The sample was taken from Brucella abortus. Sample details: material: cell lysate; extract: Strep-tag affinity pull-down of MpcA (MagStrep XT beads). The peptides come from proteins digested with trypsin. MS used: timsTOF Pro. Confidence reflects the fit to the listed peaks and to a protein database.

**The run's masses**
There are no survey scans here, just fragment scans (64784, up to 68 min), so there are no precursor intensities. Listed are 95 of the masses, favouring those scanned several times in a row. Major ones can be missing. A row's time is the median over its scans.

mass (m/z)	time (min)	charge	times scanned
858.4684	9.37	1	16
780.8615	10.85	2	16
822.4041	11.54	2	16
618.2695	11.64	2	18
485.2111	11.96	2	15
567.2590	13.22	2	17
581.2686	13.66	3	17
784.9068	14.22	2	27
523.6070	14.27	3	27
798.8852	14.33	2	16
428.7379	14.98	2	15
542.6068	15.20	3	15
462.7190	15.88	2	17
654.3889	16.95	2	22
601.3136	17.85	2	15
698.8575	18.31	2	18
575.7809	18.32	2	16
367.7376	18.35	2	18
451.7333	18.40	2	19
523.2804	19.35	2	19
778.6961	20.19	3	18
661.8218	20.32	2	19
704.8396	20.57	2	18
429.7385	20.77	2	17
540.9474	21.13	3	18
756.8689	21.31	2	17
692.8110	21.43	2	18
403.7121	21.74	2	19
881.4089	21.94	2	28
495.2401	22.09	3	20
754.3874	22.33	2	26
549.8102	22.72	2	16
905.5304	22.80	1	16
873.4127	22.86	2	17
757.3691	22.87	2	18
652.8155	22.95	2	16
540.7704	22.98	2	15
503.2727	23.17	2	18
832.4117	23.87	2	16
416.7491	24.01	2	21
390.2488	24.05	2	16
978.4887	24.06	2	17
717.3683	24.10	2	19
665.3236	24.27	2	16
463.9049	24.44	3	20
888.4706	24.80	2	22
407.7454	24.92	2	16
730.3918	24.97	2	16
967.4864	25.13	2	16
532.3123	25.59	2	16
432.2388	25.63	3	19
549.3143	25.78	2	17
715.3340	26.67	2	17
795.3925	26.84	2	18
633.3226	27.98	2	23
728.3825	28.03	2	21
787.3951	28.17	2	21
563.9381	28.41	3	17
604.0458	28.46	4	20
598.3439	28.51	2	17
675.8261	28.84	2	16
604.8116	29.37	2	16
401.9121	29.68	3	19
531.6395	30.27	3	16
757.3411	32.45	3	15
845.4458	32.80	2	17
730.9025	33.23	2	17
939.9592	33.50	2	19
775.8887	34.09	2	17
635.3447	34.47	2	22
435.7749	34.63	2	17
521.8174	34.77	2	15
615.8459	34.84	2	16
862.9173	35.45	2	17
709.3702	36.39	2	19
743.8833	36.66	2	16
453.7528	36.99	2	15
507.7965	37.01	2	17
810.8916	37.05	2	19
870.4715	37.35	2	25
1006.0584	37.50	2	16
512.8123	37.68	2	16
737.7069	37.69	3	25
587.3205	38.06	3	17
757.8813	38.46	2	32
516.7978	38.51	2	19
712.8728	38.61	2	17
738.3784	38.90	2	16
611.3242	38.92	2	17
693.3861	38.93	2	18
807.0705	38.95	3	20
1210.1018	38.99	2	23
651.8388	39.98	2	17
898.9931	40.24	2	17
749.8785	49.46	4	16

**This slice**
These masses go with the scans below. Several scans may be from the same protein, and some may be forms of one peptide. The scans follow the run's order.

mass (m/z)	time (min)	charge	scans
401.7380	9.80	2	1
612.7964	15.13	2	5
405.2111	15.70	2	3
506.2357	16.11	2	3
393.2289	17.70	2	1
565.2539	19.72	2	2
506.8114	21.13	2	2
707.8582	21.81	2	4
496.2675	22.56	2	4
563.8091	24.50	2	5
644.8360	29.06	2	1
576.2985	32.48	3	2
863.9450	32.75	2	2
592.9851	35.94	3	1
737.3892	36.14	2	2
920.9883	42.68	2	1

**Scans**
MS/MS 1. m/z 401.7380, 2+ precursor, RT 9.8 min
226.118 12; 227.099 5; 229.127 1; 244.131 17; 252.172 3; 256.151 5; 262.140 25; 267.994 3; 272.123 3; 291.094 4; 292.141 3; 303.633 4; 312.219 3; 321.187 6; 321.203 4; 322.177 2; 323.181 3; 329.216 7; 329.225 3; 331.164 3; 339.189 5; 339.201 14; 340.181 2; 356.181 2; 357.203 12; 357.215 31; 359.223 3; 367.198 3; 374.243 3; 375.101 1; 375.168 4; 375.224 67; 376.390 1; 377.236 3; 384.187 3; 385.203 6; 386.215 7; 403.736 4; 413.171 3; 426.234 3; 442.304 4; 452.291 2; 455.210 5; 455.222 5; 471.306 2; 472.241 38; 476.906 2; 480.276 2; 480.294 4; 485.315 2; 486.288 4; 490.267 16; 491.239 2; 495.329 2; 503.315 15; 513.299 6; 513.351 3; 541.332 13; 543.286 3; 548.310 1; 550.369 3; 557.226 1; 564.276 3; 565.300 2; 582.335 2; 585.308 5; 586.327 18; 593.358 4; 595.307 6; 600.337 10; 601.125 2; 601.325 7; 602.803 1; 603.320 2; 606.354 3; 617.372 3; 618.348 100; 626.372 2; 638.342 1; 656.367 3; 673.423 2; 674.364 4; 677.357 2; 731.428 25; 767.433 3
Labelled peaks: 262.140 y2 +DK; 375.224 y3 +L; 503.315 y4 +K; 618.348 y5 +D; 731.428 y6 +I; 541.332 b5; 656.367 b6 +D; 244.131 y2-H2O; 357.215 y3-H2O; 485.315 y4-H2O; 486.288 y4-NH3; 600.337 y5-H2O; 601.325 y5-NH3; 638.342 b6-H2O; 472.241 internal DKLD
Possible sequences:
1. AIDKLDK, secure, 99%
Protein: Histidine--tRNA ligase (hisS, Q579Q8)

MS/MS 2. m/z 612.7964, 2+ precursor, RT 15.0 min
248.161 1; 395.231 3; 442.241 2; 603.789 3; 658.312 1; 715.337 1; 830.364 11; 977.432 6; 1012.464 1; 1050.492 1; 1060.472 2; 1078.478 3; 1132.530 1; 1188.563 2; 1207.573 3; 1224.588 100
Labelled peaks: 248.161 y2 +TK; 395.231 y3 +F; 442.241 b4; 658.312 b6 +ES; 715.337 b7 +G; 830.364 b8 +D; 977.432 b9 +F; 1078.478 b10 +T; 1060.472 b10-H2O; 1050.492 a10; 603.789 p-H2O++; 1224.588 p
Possible sequences:
1. GRLDESGDFTK, secure, 99%
Protein: Histidine--tRNA ligase (hisS, Q579Q8)

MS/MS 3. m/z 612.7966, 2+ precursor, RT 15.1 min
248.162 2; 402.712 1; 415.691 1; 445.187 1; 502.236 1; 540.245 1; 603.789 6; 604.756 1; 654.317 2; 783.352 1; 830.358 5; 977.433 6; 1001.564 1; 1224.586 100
The same precursor as scan 2 and at about the same time. The peaks in common include scan 2's b8, b9 and y2.
Labelled peaks: 248.162 y2 +TK; 654.317 y6; 783.352 y7 +E; 830.358 b8; 415.691 b8++; 977.433 b9 +F; 603.789 p-H2O++; 1224.586 p
Possible sequences:
1. GRLDESGDFTK, probable, 90%
Protein: Histidine--tRNA ligase (hisS, Q579Q8)

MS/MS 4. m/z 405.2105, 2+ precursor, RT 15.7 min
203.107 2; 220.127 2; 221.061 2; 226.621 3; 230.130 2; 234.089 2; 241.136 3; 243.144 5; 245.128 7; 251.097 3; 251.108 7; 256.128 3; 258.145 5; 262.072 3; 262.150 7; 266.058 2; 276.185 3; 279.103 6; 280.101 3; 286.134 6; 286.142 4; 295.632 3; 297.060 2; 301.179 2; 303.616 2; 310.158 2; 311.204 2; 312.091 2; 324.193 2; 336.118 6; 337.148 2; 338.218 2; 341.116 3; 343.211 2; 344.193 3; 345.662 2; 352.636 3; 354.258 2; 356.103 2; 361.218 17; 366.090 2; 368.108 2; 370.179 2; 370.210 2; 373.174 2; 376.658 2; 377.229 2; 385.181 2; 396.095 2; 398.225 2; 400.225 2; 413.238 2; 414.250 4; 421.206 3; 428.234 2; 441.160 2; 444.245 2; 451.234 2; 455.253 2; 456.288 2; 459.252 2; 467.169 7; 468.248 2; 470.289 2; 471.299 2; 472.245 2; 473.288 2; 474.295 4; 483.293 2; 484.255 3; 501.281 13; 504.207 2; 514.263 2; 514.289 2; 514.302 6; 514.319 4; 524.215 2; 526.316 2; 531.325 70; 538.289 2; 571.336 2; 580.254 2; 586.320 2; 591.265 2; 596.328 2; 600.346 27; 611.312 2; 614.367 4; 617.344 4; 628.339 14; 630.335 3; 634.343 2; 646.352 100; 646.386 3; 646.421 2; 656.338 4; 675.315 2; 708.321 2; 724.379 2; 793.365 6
Labelled peaks: 262.150 y2 +SR; 361.218 y3 +V; 474.295 y4 +L; 531.325 y5 +G; 646.352 y6 +D; 279.103 b2 +YD; 336.118 b3 +G; 245.128 y2-NH3; 343.211 y3-H2O; 344.193 y3-NH3; 456.288 y4-H2O; 514.302 y5-NH3; 628.339 y6-H2O; 286.142 internal DGL
Possible sequences:
1. YDGLVSR, secure, 99%
Protein: Histidine--tRNA ligase (hisS, Q579Q8)

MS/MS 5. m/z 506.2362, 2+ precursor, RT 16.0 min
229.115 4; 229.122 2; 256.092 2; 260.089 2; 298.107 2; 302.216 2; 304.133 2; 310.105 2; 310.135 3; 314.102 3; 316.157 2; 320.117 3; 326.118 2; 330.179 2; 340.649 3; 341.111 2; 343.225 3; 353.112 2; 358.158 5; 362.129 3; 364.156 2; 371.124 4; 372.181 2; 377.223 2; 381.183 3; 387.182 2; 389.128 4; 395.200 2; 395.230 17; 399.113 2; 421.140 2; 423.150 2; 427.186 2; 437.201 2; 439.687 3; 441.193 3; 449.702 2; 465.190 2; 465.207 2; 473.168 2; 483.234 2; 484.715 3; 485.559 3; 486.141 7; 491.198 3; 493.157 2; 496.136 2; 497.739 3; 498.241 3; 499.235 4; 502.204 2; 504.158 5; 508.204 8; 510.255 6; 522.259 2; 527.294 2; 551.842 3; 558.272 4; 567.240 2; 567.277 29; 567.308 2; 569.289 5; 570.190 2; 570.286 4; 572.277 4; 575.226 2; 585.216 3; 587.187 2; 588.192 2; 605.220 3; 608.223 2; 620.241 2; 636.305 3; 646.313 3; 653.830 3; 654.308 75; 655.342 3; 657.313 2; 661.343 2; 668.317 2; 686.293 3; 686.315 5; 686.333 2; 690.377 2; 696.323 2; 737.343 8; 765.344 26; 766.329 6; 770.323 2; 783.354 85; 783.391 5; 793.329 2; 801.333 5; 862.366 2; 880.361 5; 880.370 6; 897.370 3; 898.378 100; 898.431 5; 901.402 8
Labelled peaks: 395.230 y3 +FTK; 510.255 y4 +D; 567.277 y5 +G; 654.308 y6 +S; 783.354 y7 +E; 898.378 y8 +D; 229.122 b2 +LD; 358.158 b3 +E; 377.223 y3-H2O; 636.305 y6-H2O; 765.344 y7-H2O; 766.329 y7-NH3; 880.370 y8-H2O; 427.186 b4-H2O; 260.089 internal SGD; 389.128 internal DESG
Possible sequences:
1. LDESGDFTK, secure, 99%
Protein: Histidine--tRNA ligase (hisS, Q579Q8)

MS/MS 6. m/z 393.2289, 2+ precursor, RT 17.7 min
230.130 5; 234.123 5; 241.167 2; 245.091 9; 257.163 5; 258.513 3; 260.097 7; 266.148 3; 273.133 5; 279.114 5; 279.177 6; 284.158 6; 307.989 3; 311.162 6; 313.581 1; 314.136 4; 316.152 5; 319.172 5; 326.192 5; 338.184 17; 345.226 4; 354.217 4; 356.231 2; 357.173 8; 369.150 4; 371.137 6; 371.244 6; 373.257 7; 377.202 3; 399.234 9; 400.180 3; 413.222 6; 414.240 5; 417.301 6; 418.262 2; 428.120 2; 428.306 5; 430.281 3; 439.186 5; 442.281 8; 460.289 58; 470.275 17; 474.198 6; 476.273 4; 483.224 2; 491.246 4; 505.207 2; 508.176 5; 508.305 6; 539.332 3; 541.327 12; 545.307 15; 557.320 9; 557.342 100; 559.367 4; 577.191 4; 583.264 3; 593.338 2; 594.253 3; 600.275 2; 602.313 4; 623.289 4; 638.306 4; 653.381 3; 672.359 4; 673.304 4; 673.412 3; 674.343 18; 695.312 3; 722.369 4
Labelled peaks: 373.257 y3 +VVR; 460.289 y4 +S; 557.342 y5 +P; 279.177 y5++; 257.163 y2-NH3; 356.231 y3-NH3; 442.281 y4-H2O; 539.332 y5-H2O
Possible sequences:
1. IDPSVVR, secure, 98%
Protein: Histidine--tRNA ligase (hisS, Q579Q8)

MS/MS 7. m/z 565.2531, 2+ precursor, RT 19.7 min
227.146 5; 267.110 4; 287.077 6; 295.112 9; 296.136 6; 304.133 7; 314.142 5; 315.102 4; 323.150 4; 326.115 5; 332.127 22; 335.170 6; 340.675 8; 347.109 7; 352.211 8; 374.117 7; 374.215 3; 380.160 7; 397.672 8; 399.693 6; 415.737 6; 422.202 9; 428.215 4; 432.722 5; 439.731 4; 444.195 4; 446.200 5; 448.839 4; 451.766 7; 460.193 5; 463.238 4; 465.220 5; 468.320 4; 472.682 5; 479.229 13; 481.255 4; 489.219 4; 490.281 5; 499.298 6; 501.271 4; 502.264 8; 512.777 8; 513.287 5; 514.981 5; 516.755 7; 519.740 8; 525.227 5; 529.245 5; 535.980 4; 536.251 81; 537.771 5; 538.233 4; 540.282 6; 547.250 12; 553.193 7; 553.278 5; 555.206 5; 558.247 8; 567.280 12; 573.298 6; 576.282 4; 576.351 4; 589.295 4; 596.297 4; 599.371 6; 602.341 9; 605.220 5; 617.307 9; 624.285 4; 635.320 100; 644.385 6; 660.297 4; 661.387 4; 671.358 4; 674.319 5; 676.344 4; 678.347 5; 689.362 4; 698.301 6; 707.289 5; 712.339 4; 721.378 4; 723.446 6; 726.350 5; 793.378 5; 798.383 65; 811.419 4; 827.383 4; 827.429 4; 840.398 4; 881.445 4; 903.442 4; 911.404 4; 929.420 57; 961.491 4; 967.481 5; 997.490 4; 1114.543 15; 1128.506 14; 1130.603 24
Labelled peaks: 335.170 y3 +GMK; 422.202 y4 +S; 479.229 y5 +G; 536.251 y6 +G; 635.320 y7 +V; 798.383 y8 +Y; 399.693 y8++; 929.420 y9 +M; 465.220 y9++; 332.127 b3 +AEM; 617.307 y7-H2O; 911.404 y9-H2O; 304.133 a3; 295.112 internal MY
Possible sequences:
1. AEMYVGGSGMK, secure, 99%
Protein: Histidine--tRNA ligase (hisS, Q579Q8)

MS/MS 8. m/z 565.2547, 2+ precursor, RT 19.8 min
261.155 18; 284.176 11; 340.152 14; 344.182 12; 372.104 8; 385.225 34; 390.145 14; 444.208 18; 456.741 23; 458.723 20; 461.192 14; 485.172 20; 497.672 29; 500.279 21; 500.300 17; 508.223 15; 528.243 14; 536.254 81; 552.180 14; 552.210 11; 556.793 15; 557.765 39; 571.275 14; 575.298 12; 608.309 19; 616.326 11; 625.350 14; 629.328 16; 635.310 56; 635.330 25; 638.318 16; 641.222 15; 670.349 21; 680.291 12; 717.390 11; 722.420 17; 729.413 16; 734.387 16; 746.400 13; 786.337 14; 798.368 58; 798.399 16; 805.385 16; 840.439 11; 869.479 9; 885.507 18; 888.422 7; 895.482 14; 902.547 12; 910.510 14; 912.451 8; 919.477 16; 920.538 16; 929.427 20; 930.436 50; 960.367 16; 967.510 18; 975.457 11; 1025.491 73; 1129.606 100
The same precursor as scan 7 and at about the same time. The peaks in common include scan 7's y6, y7, y8 and y9.
Labelled peaks: 536.254 y6; 635.310 y7 +V; 798.368 y8 +Y; 929.427 y9 +M
Possible sequences:
1. AEMYVGGSGMK, probable, 90%
Protein: Histidine--tRNA ligase (hisS, Q579Q8)

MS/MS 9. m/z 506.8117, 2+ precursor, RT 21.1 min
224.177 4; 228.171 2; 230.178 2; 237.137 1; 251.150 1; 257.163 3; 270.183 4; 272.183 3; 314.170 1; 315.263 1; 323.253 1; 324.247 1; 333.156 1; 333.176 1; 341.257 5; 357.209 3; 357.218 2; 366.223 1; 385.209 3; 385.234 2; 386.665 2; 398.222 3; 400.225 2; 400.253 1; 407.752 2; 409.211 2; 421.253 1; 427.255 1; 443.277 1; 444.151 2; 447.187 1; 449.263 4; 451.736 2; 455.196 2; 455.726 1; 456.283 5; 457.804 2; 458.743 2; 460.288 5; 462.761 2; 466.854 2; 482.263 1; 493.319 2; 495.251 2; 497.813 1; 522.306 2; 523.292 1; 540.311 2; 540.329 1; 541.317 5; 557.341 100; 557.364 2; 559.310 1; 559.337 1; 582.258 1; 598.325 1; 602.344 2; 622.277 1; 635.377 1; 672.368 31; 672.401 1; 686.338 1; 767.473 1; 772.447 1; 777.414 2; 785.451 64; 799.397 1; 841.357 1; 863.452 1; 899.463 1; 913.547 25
Labelled peaks: 460.288 y4; 557.341 y5 +P; 672.368 y6 +D; 785.451 y7 +I; 913.547 y8 +K; 228.171 b2 +VK; 341.257 b3 +I; 456.283 b4 +D; 257.163 y2-NH3; 540.311 y5-NH3
Possible sequences:
1. VKIDPSVVR, secure, 99%
Protein: Histidine--tRNA ligase (hisS, Q579Q8)

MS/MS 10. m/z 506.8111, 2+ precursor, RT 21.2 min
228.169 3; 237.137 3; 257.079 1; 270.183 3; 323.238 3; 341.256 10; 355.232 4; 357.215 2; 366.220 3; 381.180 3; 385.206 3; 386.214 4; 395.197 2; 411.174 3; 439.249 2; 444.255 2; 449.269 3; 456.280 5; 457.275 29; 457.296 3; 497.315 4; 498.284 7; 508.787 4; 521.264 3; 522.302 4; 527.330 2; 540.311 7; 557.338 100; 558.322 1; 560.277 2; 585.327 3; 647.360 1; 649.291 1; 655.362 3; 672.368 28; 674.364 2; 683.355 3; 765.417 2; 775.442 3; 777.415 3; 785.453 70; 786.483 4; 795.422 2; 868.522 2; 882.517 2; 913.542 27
Same precursor as scan 9 and at about the same time. Shared peaks include scan 9's b2, b3, b4, y5, y6, y7 and y8.
Labelled peaks: 557.338 y5; 672.368 y6 +D; 785.453 y7 +I; 913.542 y8 +K; 457.275 y8++; 228.169 b2 +VK; 341.256 b3 +I; 456.280 b4 +D; 540.311 y5-NH3; 323.238 b3-H2O; 439.249 b4-NH3
Possible sequences:
1. VKIDPSVVR, secure, 99%
Protein: Histidine--tRNA ligase (hisS, Q579Q8)

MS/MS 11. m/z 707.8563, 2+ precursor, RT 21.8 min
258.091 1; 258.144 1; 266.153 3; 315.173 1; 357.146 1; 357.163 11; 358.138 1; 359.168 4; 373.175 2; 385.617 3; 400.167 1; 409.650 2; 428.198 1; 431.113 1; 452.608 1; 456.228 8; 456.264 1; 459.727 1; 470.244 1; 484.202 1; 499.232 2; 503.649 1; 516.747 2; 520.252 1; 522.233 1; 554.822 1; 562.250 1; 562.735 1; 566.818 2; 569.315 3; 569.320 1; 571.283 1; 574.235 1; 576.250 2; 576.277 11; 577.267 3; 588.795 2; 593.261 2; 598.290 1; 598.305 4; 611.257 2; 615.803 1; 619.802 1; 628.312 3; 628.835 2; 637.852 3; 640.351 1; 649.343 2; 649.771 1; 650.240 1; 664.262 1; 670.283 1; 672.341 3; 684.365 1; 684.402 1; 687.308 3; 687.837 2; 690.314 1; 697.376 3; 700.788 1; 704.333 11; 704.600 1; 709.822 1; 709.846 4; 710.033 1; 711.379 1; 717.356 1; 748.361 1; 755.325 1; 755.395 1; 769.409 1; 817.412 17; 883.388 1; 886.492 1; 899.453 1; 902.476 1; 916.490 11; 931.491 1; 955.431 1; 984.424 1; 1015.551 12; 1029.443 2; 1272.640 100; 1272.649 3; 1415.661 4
Labelled peaks: 576.277 y5; 704.333 y6 +Q; 817.412 y7 +I; 916.490 y8 +V; 1015.551 y9 +V; 1272.640 y11 +PC(+57.02); 672.341 y12++ +A; 400.167 b4; 499.232 b5 +V; 598.305 b6 +V; 711.379 b7 +I; 687.308 y6-NH3; 899.453 y8-NH3; 628.312 y11-NH3++; 258.091 internal PC(+57.02); 428.198 internal APC(+57.02)V; 456.228 internal PC(+57.02)VV; 569.315 internal PC(+57.02)VVI; 697.376 internal PC(+57.02)VVIQ
Possible sequences:
1. AAPC(+57.02)VVIQGSQER, secure, 99%
Protein: Histidine--tRNA ligase (hisS, Q579Q8)

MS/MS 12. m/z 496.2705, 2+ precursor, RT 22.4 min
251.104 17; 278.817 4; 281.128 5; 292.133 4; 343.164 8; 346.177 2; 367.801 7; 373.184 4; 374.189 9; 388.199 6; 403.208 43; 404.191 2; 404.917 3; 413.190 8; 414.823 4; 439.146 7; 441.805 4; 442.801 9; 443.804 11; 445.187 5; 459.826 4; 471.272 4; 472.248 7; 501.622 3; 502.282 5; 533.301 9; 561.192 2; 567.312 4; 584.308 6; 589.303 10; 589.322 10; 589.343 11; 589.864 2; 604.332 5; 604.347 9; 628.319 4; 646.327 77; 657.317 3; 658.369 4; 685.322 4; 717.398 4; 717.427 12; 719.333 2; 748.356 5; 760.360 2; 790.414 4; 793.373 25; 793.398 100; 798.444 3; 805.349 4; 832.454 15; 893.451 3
Labelled peaks: 346.177 y4; 403.208 y5 +G; 502.282 y6 +V; 589.303 y7 +S; 646.327 y8 +G; 793.398 y9 +F; 589.343 b6; 628.319 y8-H2O; 388.199 y9-H2O++; 472.248 b5-H2O; 292.133 internal FGS
Possible sequences:
1. VVFGSVGGGGR, secure, 99%
Protein: Histidine--tRNA ligase (hisS, Q579Q8)

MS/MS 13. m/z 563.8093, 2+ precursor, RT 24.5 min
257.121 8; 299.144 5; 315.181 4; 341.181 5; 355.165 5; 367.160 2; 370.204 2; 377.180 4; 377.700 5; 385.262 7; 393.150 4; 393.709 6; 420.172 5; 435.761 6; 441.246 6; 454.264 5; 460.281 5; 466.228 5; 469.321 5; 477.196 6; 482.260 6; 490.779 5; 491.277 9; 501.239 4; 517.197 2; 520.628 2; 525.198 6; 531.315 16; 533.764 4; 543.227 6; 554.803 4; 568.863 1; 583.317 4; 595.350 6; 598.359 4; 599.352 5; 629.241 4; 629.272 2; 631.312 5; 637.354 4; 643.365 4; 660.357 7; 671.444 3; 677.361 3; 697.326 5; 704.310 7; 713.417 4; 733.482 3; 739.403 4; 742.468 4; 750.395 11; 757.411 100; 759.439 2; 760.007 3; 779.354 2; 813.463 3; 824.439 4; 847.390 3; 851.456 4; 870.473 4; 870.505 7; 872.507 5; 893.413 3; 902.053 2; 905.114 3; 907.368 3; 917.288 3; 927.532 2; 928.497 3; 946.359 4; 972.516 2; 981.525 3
Labelled peaks: 460.281 y4; 531.315 y5 +A; 660.357 y6 +E; 757.411 y7 +P; 870.505 y8 +L; 257.121 b3 +GAQ; 370.204 b4 +L; 851.456 b9; 739.403 y7-H2O; 981.525 y9-NH3; 490.779 y9-H2O++; 554.803 p-H2O++; 482.260 internal PEAAI
Possible sequences:
1. GAQLPEAAIEK, secure, 99%
Protein: Histidine--tRNA ligase (hisS, Q579Q8)

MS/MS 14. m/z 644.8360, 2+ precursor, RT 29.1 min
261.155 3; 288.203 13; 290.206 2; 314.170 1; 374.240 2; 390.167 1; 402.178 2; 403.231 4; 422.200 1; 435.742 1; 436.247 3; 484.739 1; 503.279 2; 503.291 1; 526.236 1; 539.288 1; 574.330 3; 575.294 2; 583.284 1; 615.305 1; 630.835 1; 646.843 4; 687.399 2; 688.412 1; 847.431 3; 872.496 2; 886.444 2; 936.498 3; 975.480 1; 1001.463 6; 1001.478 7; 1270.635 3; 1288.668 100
Labelled peaks: 288.203 y2 +LR; 403.231 y3 +D; 615.305 y5 +PD; 435.742 y7++ +RV; 575.294 b5; 886.444 b8 +VPD; 1001.463 b9 +D; 484.739 y8-NH3++; 1288.668 p
Possible sequences:
1. GFVDRVPDDLR, secure, 99%
Protein: Histidine--tRNA ligase (hisS, Q579Q8)

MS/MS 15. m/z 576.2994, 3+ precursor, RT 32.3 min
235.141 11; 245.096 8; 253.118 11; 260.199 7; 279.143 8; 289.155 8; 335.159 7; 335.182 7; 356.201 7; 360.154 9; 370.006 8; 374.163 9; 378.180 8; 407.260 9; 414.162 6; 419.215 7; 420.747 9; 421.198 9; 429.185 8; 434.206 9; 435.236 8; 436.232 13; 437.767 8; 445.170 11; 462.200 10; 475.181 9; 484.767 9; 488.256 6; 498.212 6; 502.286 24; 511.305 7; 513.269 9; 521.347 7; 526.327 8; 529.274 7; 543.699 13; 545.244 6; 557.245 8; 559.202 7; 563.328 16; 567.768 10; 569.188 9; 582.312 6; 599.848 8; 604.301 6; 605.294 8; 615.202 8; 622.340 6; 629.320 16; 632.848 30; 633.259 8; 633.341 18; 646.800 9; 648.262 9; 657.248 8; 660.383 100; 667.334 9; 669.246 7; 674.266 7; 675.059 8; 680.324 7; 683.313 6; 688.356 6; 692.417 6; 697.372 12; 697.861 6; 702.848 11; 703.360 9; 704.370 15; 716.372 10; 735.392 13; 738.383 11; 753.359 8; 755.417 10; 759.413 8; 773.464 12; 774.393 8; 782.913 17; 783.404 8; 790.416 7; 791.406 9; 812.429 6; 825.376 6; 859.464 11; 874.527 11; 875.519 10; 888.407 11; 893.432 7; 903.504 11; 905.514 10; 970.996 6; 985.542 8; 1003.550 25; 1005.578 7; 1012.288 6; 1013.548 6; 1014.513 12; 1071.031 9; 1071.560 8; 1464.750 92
Labelled peaks: 435.236 y3 +PYR; 563.328 y4 +K; 660.383 y5 +P; 773.464 y6 +L; 874.527 y7 +T; 437.767 y7++; 1003.550 y8 +E; 502.286 y8++; 632.848 y10++ +NF; 697.372 y11++ +E; 1464.750 y12 +A; 985.542 y8-H2O; 688.356 y11-H2O++; 235.141 a2; 462.200 internal AENF
Possible sequences:
1. YVAENFETLPKPYR, secure, 99%
Protein: Histidine--tRNA ligase (hisS, Q579Q8)

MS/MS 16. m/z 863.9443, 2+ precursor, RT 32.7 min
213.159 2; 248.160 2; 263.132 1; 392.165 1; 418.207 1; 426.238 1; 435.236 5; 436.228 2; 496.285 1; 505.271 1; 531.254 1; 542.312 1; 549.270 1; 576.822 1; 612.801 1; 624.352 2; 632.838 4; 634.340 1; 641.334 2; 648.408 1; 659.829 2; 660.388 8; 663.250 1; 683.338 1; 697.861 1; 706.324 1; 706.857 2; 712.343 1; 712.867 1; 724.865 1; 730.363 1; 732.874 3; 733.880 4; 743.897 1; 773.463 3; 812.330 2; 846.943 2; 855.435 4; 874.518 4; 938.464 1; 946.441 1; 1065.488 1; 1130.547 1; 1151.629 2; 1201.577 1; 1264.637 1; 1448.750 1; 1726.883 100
The same neutral mass as scan 15, at another charge and at about the same time. Recurring here: that scan's y3, y5, y6, y7 and y10++.
Labelled peaks: 435.236 y3 +PYR; 660.388 y5 +PK; 773.463 y6 +L; 874.518 y7 +T; 632.838 y10++ +NFE; 732.874 y12++ +AE; 418.207 y3-NH3; 706.324 b6-H2O; 855.435 p-NH3++; 1726.883 p
Possible sequences:
1. YVAENFETLPKPYR, probable, 90%
Protein: Histidine--tRNA ligase (hisS, Q579Q8)

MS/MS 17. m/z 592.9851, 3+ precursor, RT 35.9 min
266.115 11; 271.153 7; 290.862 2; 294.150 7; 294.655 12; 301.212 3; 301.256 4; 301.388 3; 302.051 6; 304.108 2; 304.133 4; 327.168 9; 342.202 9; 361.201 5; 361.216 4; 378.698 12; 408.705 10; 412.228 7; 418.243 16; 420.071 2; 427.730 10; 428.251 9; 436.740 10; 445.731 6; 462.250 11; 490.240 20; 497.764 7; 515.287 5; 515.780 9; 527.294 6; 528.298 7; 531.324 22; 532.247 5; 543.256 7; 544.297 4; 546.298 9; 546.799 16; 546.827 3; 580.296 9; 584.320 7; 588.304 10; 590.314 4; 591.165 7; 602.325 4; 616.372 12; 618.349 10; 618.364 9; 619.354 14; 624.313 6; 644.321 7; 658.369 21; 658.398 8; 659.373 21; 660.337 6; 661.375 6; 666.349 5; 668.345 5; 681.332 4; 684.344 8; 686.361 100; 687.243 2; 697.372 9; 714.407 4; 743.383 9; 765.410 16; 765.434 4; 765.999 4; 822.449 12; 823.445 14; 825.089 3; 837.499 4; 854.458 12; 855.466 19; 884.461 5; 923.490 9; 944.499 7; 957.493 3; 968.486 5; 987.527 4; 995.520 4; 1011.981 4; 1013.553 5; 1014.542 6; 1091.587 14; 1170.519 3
Labelled peaks: 361.216 y3 +VSR; 418.243 y4 +G; 531.324 y5 +I; 618.364 y6 +S; 765.434 y7 +F; 822.449 y8 +G; 923.490 y9 +T; 462.250 y9++; 497.764 y10++ +A; 1091.587 y11 +P; 546.298 y11++; 361.201 b3 +FRG; 490.240 b4 +E; 294.150 b5++ +P; 686.361 b6 +V; 854.458 b8 +PA; 427.730 b8++; 580.296 b11++ +TGF; 668.345 b6-H2O; 765.410 b7-H2O; 658.369 a6; 327.168 internal PATG
Possible sequences:
1. FRGEPVPATGFSIGVSR, secure, 99%
Protein: Histidine--tRNA ligase (hisS, Q579Q8)

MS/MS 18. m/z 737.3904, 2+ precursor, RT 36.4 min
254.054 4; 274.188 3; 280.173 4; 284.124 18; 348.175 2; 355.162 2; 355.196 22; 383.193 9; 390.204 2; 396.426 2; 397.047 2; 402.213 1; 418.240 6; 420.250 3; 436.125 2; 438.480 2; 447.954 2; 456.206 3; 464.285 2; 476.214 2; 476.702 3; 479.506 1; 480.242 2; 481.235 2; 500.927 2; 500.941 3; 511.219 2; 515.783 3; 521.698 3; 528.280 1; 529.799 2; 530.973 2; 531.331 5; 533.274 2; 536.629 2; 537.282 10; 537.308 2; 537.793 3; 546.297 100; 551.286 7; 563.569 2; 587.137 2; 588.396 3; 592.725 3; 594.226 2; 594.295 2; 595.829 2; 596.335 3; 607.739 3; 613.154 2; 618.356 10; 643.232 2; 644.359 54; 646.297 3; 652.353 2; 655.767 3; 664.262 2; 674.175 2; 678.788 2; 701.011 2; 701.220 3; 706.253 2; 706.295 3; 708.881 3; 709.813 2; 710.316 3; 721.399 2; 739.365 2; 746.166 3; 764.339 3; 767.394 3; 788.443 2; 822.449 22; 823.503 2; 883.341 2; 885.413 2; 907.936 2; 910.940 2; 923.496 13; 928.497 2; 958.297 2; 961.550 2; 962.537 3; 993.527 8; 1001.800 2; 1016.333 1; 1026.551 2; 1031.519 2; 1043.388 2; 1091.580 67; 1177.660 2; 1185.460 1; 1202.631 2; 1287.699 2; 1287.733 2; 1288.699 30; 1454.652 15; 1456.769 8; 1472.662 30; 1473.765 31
Against scan 17, this peptide measures about 303.17 Da lighter. Shared peaks include scan 17's y4, y5, y6, y8, y9, y11 and y11++. Moved by the same mass: that scan's b6 to 383.193 (b4 here), b8 to 551.286 (b6 here).
Labelled peaks: 418.240 y4; 531.331 y5 +I; 618.356 y6 +S; 822.449 y8 +GF; 923.496 y9 +T; 1091.580 y11 +PA; 546.297 y11++; 595.829 y12++ +V; 1287.699 y13 +P; 644.359 y13++; 708.881 y14++ +E; 284.124 b3 +GEP; 383.193 b4 +V; 480.242 b5 +P; 551.286 b6 +A; 537.282 y11-H2O++; 537.793 y11-NH3++; 533.274 b6-H2O; 355.196 a4; 1473.765 p
Possible sequences:
1. GEPVPATGFSIGVSR, secure, 99%
Protein: Histidine--tRNA ligase (hisS, Q579Q8)

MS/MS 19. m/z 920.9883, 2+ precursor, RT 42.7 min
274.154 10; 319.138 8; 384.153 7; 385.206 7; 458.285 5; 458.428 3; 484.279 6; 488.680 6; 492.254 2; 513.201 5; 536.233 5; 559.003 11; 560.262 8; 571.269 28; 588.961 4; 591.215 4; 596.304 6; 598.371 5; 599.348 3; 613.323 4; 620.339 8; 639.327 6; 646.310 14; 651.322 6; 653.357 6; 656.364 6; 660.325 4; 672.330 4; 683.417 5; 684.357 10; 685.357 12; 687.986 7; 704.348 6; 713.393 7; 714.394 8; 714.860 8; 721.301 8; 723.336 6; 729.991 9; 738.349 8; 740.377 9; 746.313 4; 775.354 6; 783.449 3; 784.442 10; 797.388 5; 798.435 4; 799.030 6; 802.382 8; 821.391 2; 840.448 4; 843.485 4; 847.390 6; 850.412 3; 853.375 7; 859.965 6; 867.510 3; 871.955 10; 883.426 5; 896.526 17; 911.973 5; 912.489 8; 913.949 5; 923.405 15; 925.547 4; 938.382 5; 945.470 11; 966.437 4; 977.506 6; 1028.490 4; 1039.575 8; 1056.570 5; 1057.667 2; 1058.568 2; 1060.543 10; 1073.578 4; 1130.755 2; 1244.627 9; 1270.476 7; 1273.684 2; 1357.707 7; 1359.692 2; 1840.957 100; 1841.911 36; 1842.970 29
Labelled peaks: 646.310 y7; 775.354 y8 +E; 945.470 y10 +GL; 1058.568 y11 +I; 1244.627 y13 +DA; 1357.707 y14 +L; 385.206 b4; 484.279 b5 +V; 896.526 b9; 911.973 p-H2O++; 912.489 p-NH3++
Possible sequences:
1. VLDGVLDAIGLEGEGNAAK, probable, 90%
Protein: Histidine--tRNA ligase (hisS, Q579Q8)

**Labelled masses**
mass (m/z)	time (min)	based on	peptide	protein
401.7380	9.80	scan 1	AIDKLDK	hisS
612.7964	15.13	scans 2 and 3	GRLDESGDFTK	hisS
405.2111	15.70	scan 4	YDGLVSR	hisS
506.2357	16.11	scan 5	LDESGDFTK	hisS
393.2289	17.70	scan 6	IDPSVVR	hisS
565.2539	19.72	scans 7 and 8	AEMYVGGSGMK	hisS
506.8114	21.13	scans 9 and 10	VKIDPSVVR	hisS
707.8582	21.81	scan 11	AAPC(+57.02)VVIQGSQER	hisS
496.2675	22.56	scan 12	VVFGSVGGGGR	hisS
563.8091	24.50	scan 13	GAQLPEAAIEK	hisS
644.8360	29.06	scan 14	GFVDRVPDDLR	hisS
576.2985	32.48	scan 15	YVAENFETLPKPYR	hisS
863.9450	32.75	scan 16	YVAENFETLPKPYR	hisS
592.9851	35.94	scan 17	FRGEPVPATGFSIGVSR	hisS
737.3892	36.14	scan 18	GEPVPATGFSIGVSR	hisS
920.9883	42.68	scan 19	VLDGVLDAIGLEGEGNAAK	hisS

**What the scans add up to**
- Scans 1, 2, 3, 4, 5, 6, 7, 8, 9, 10, 11, 12, 13, 14, 15, 16, 17, 18 and 19: 15 peptides of Histidine--tRNA ligase (hisS, Q579Q8). These scans cover residues 15-25, 95-108, 175-193, 200-206, 219-240, 292-300, 326-360, 409-419 and 429-441 of its 502 residues.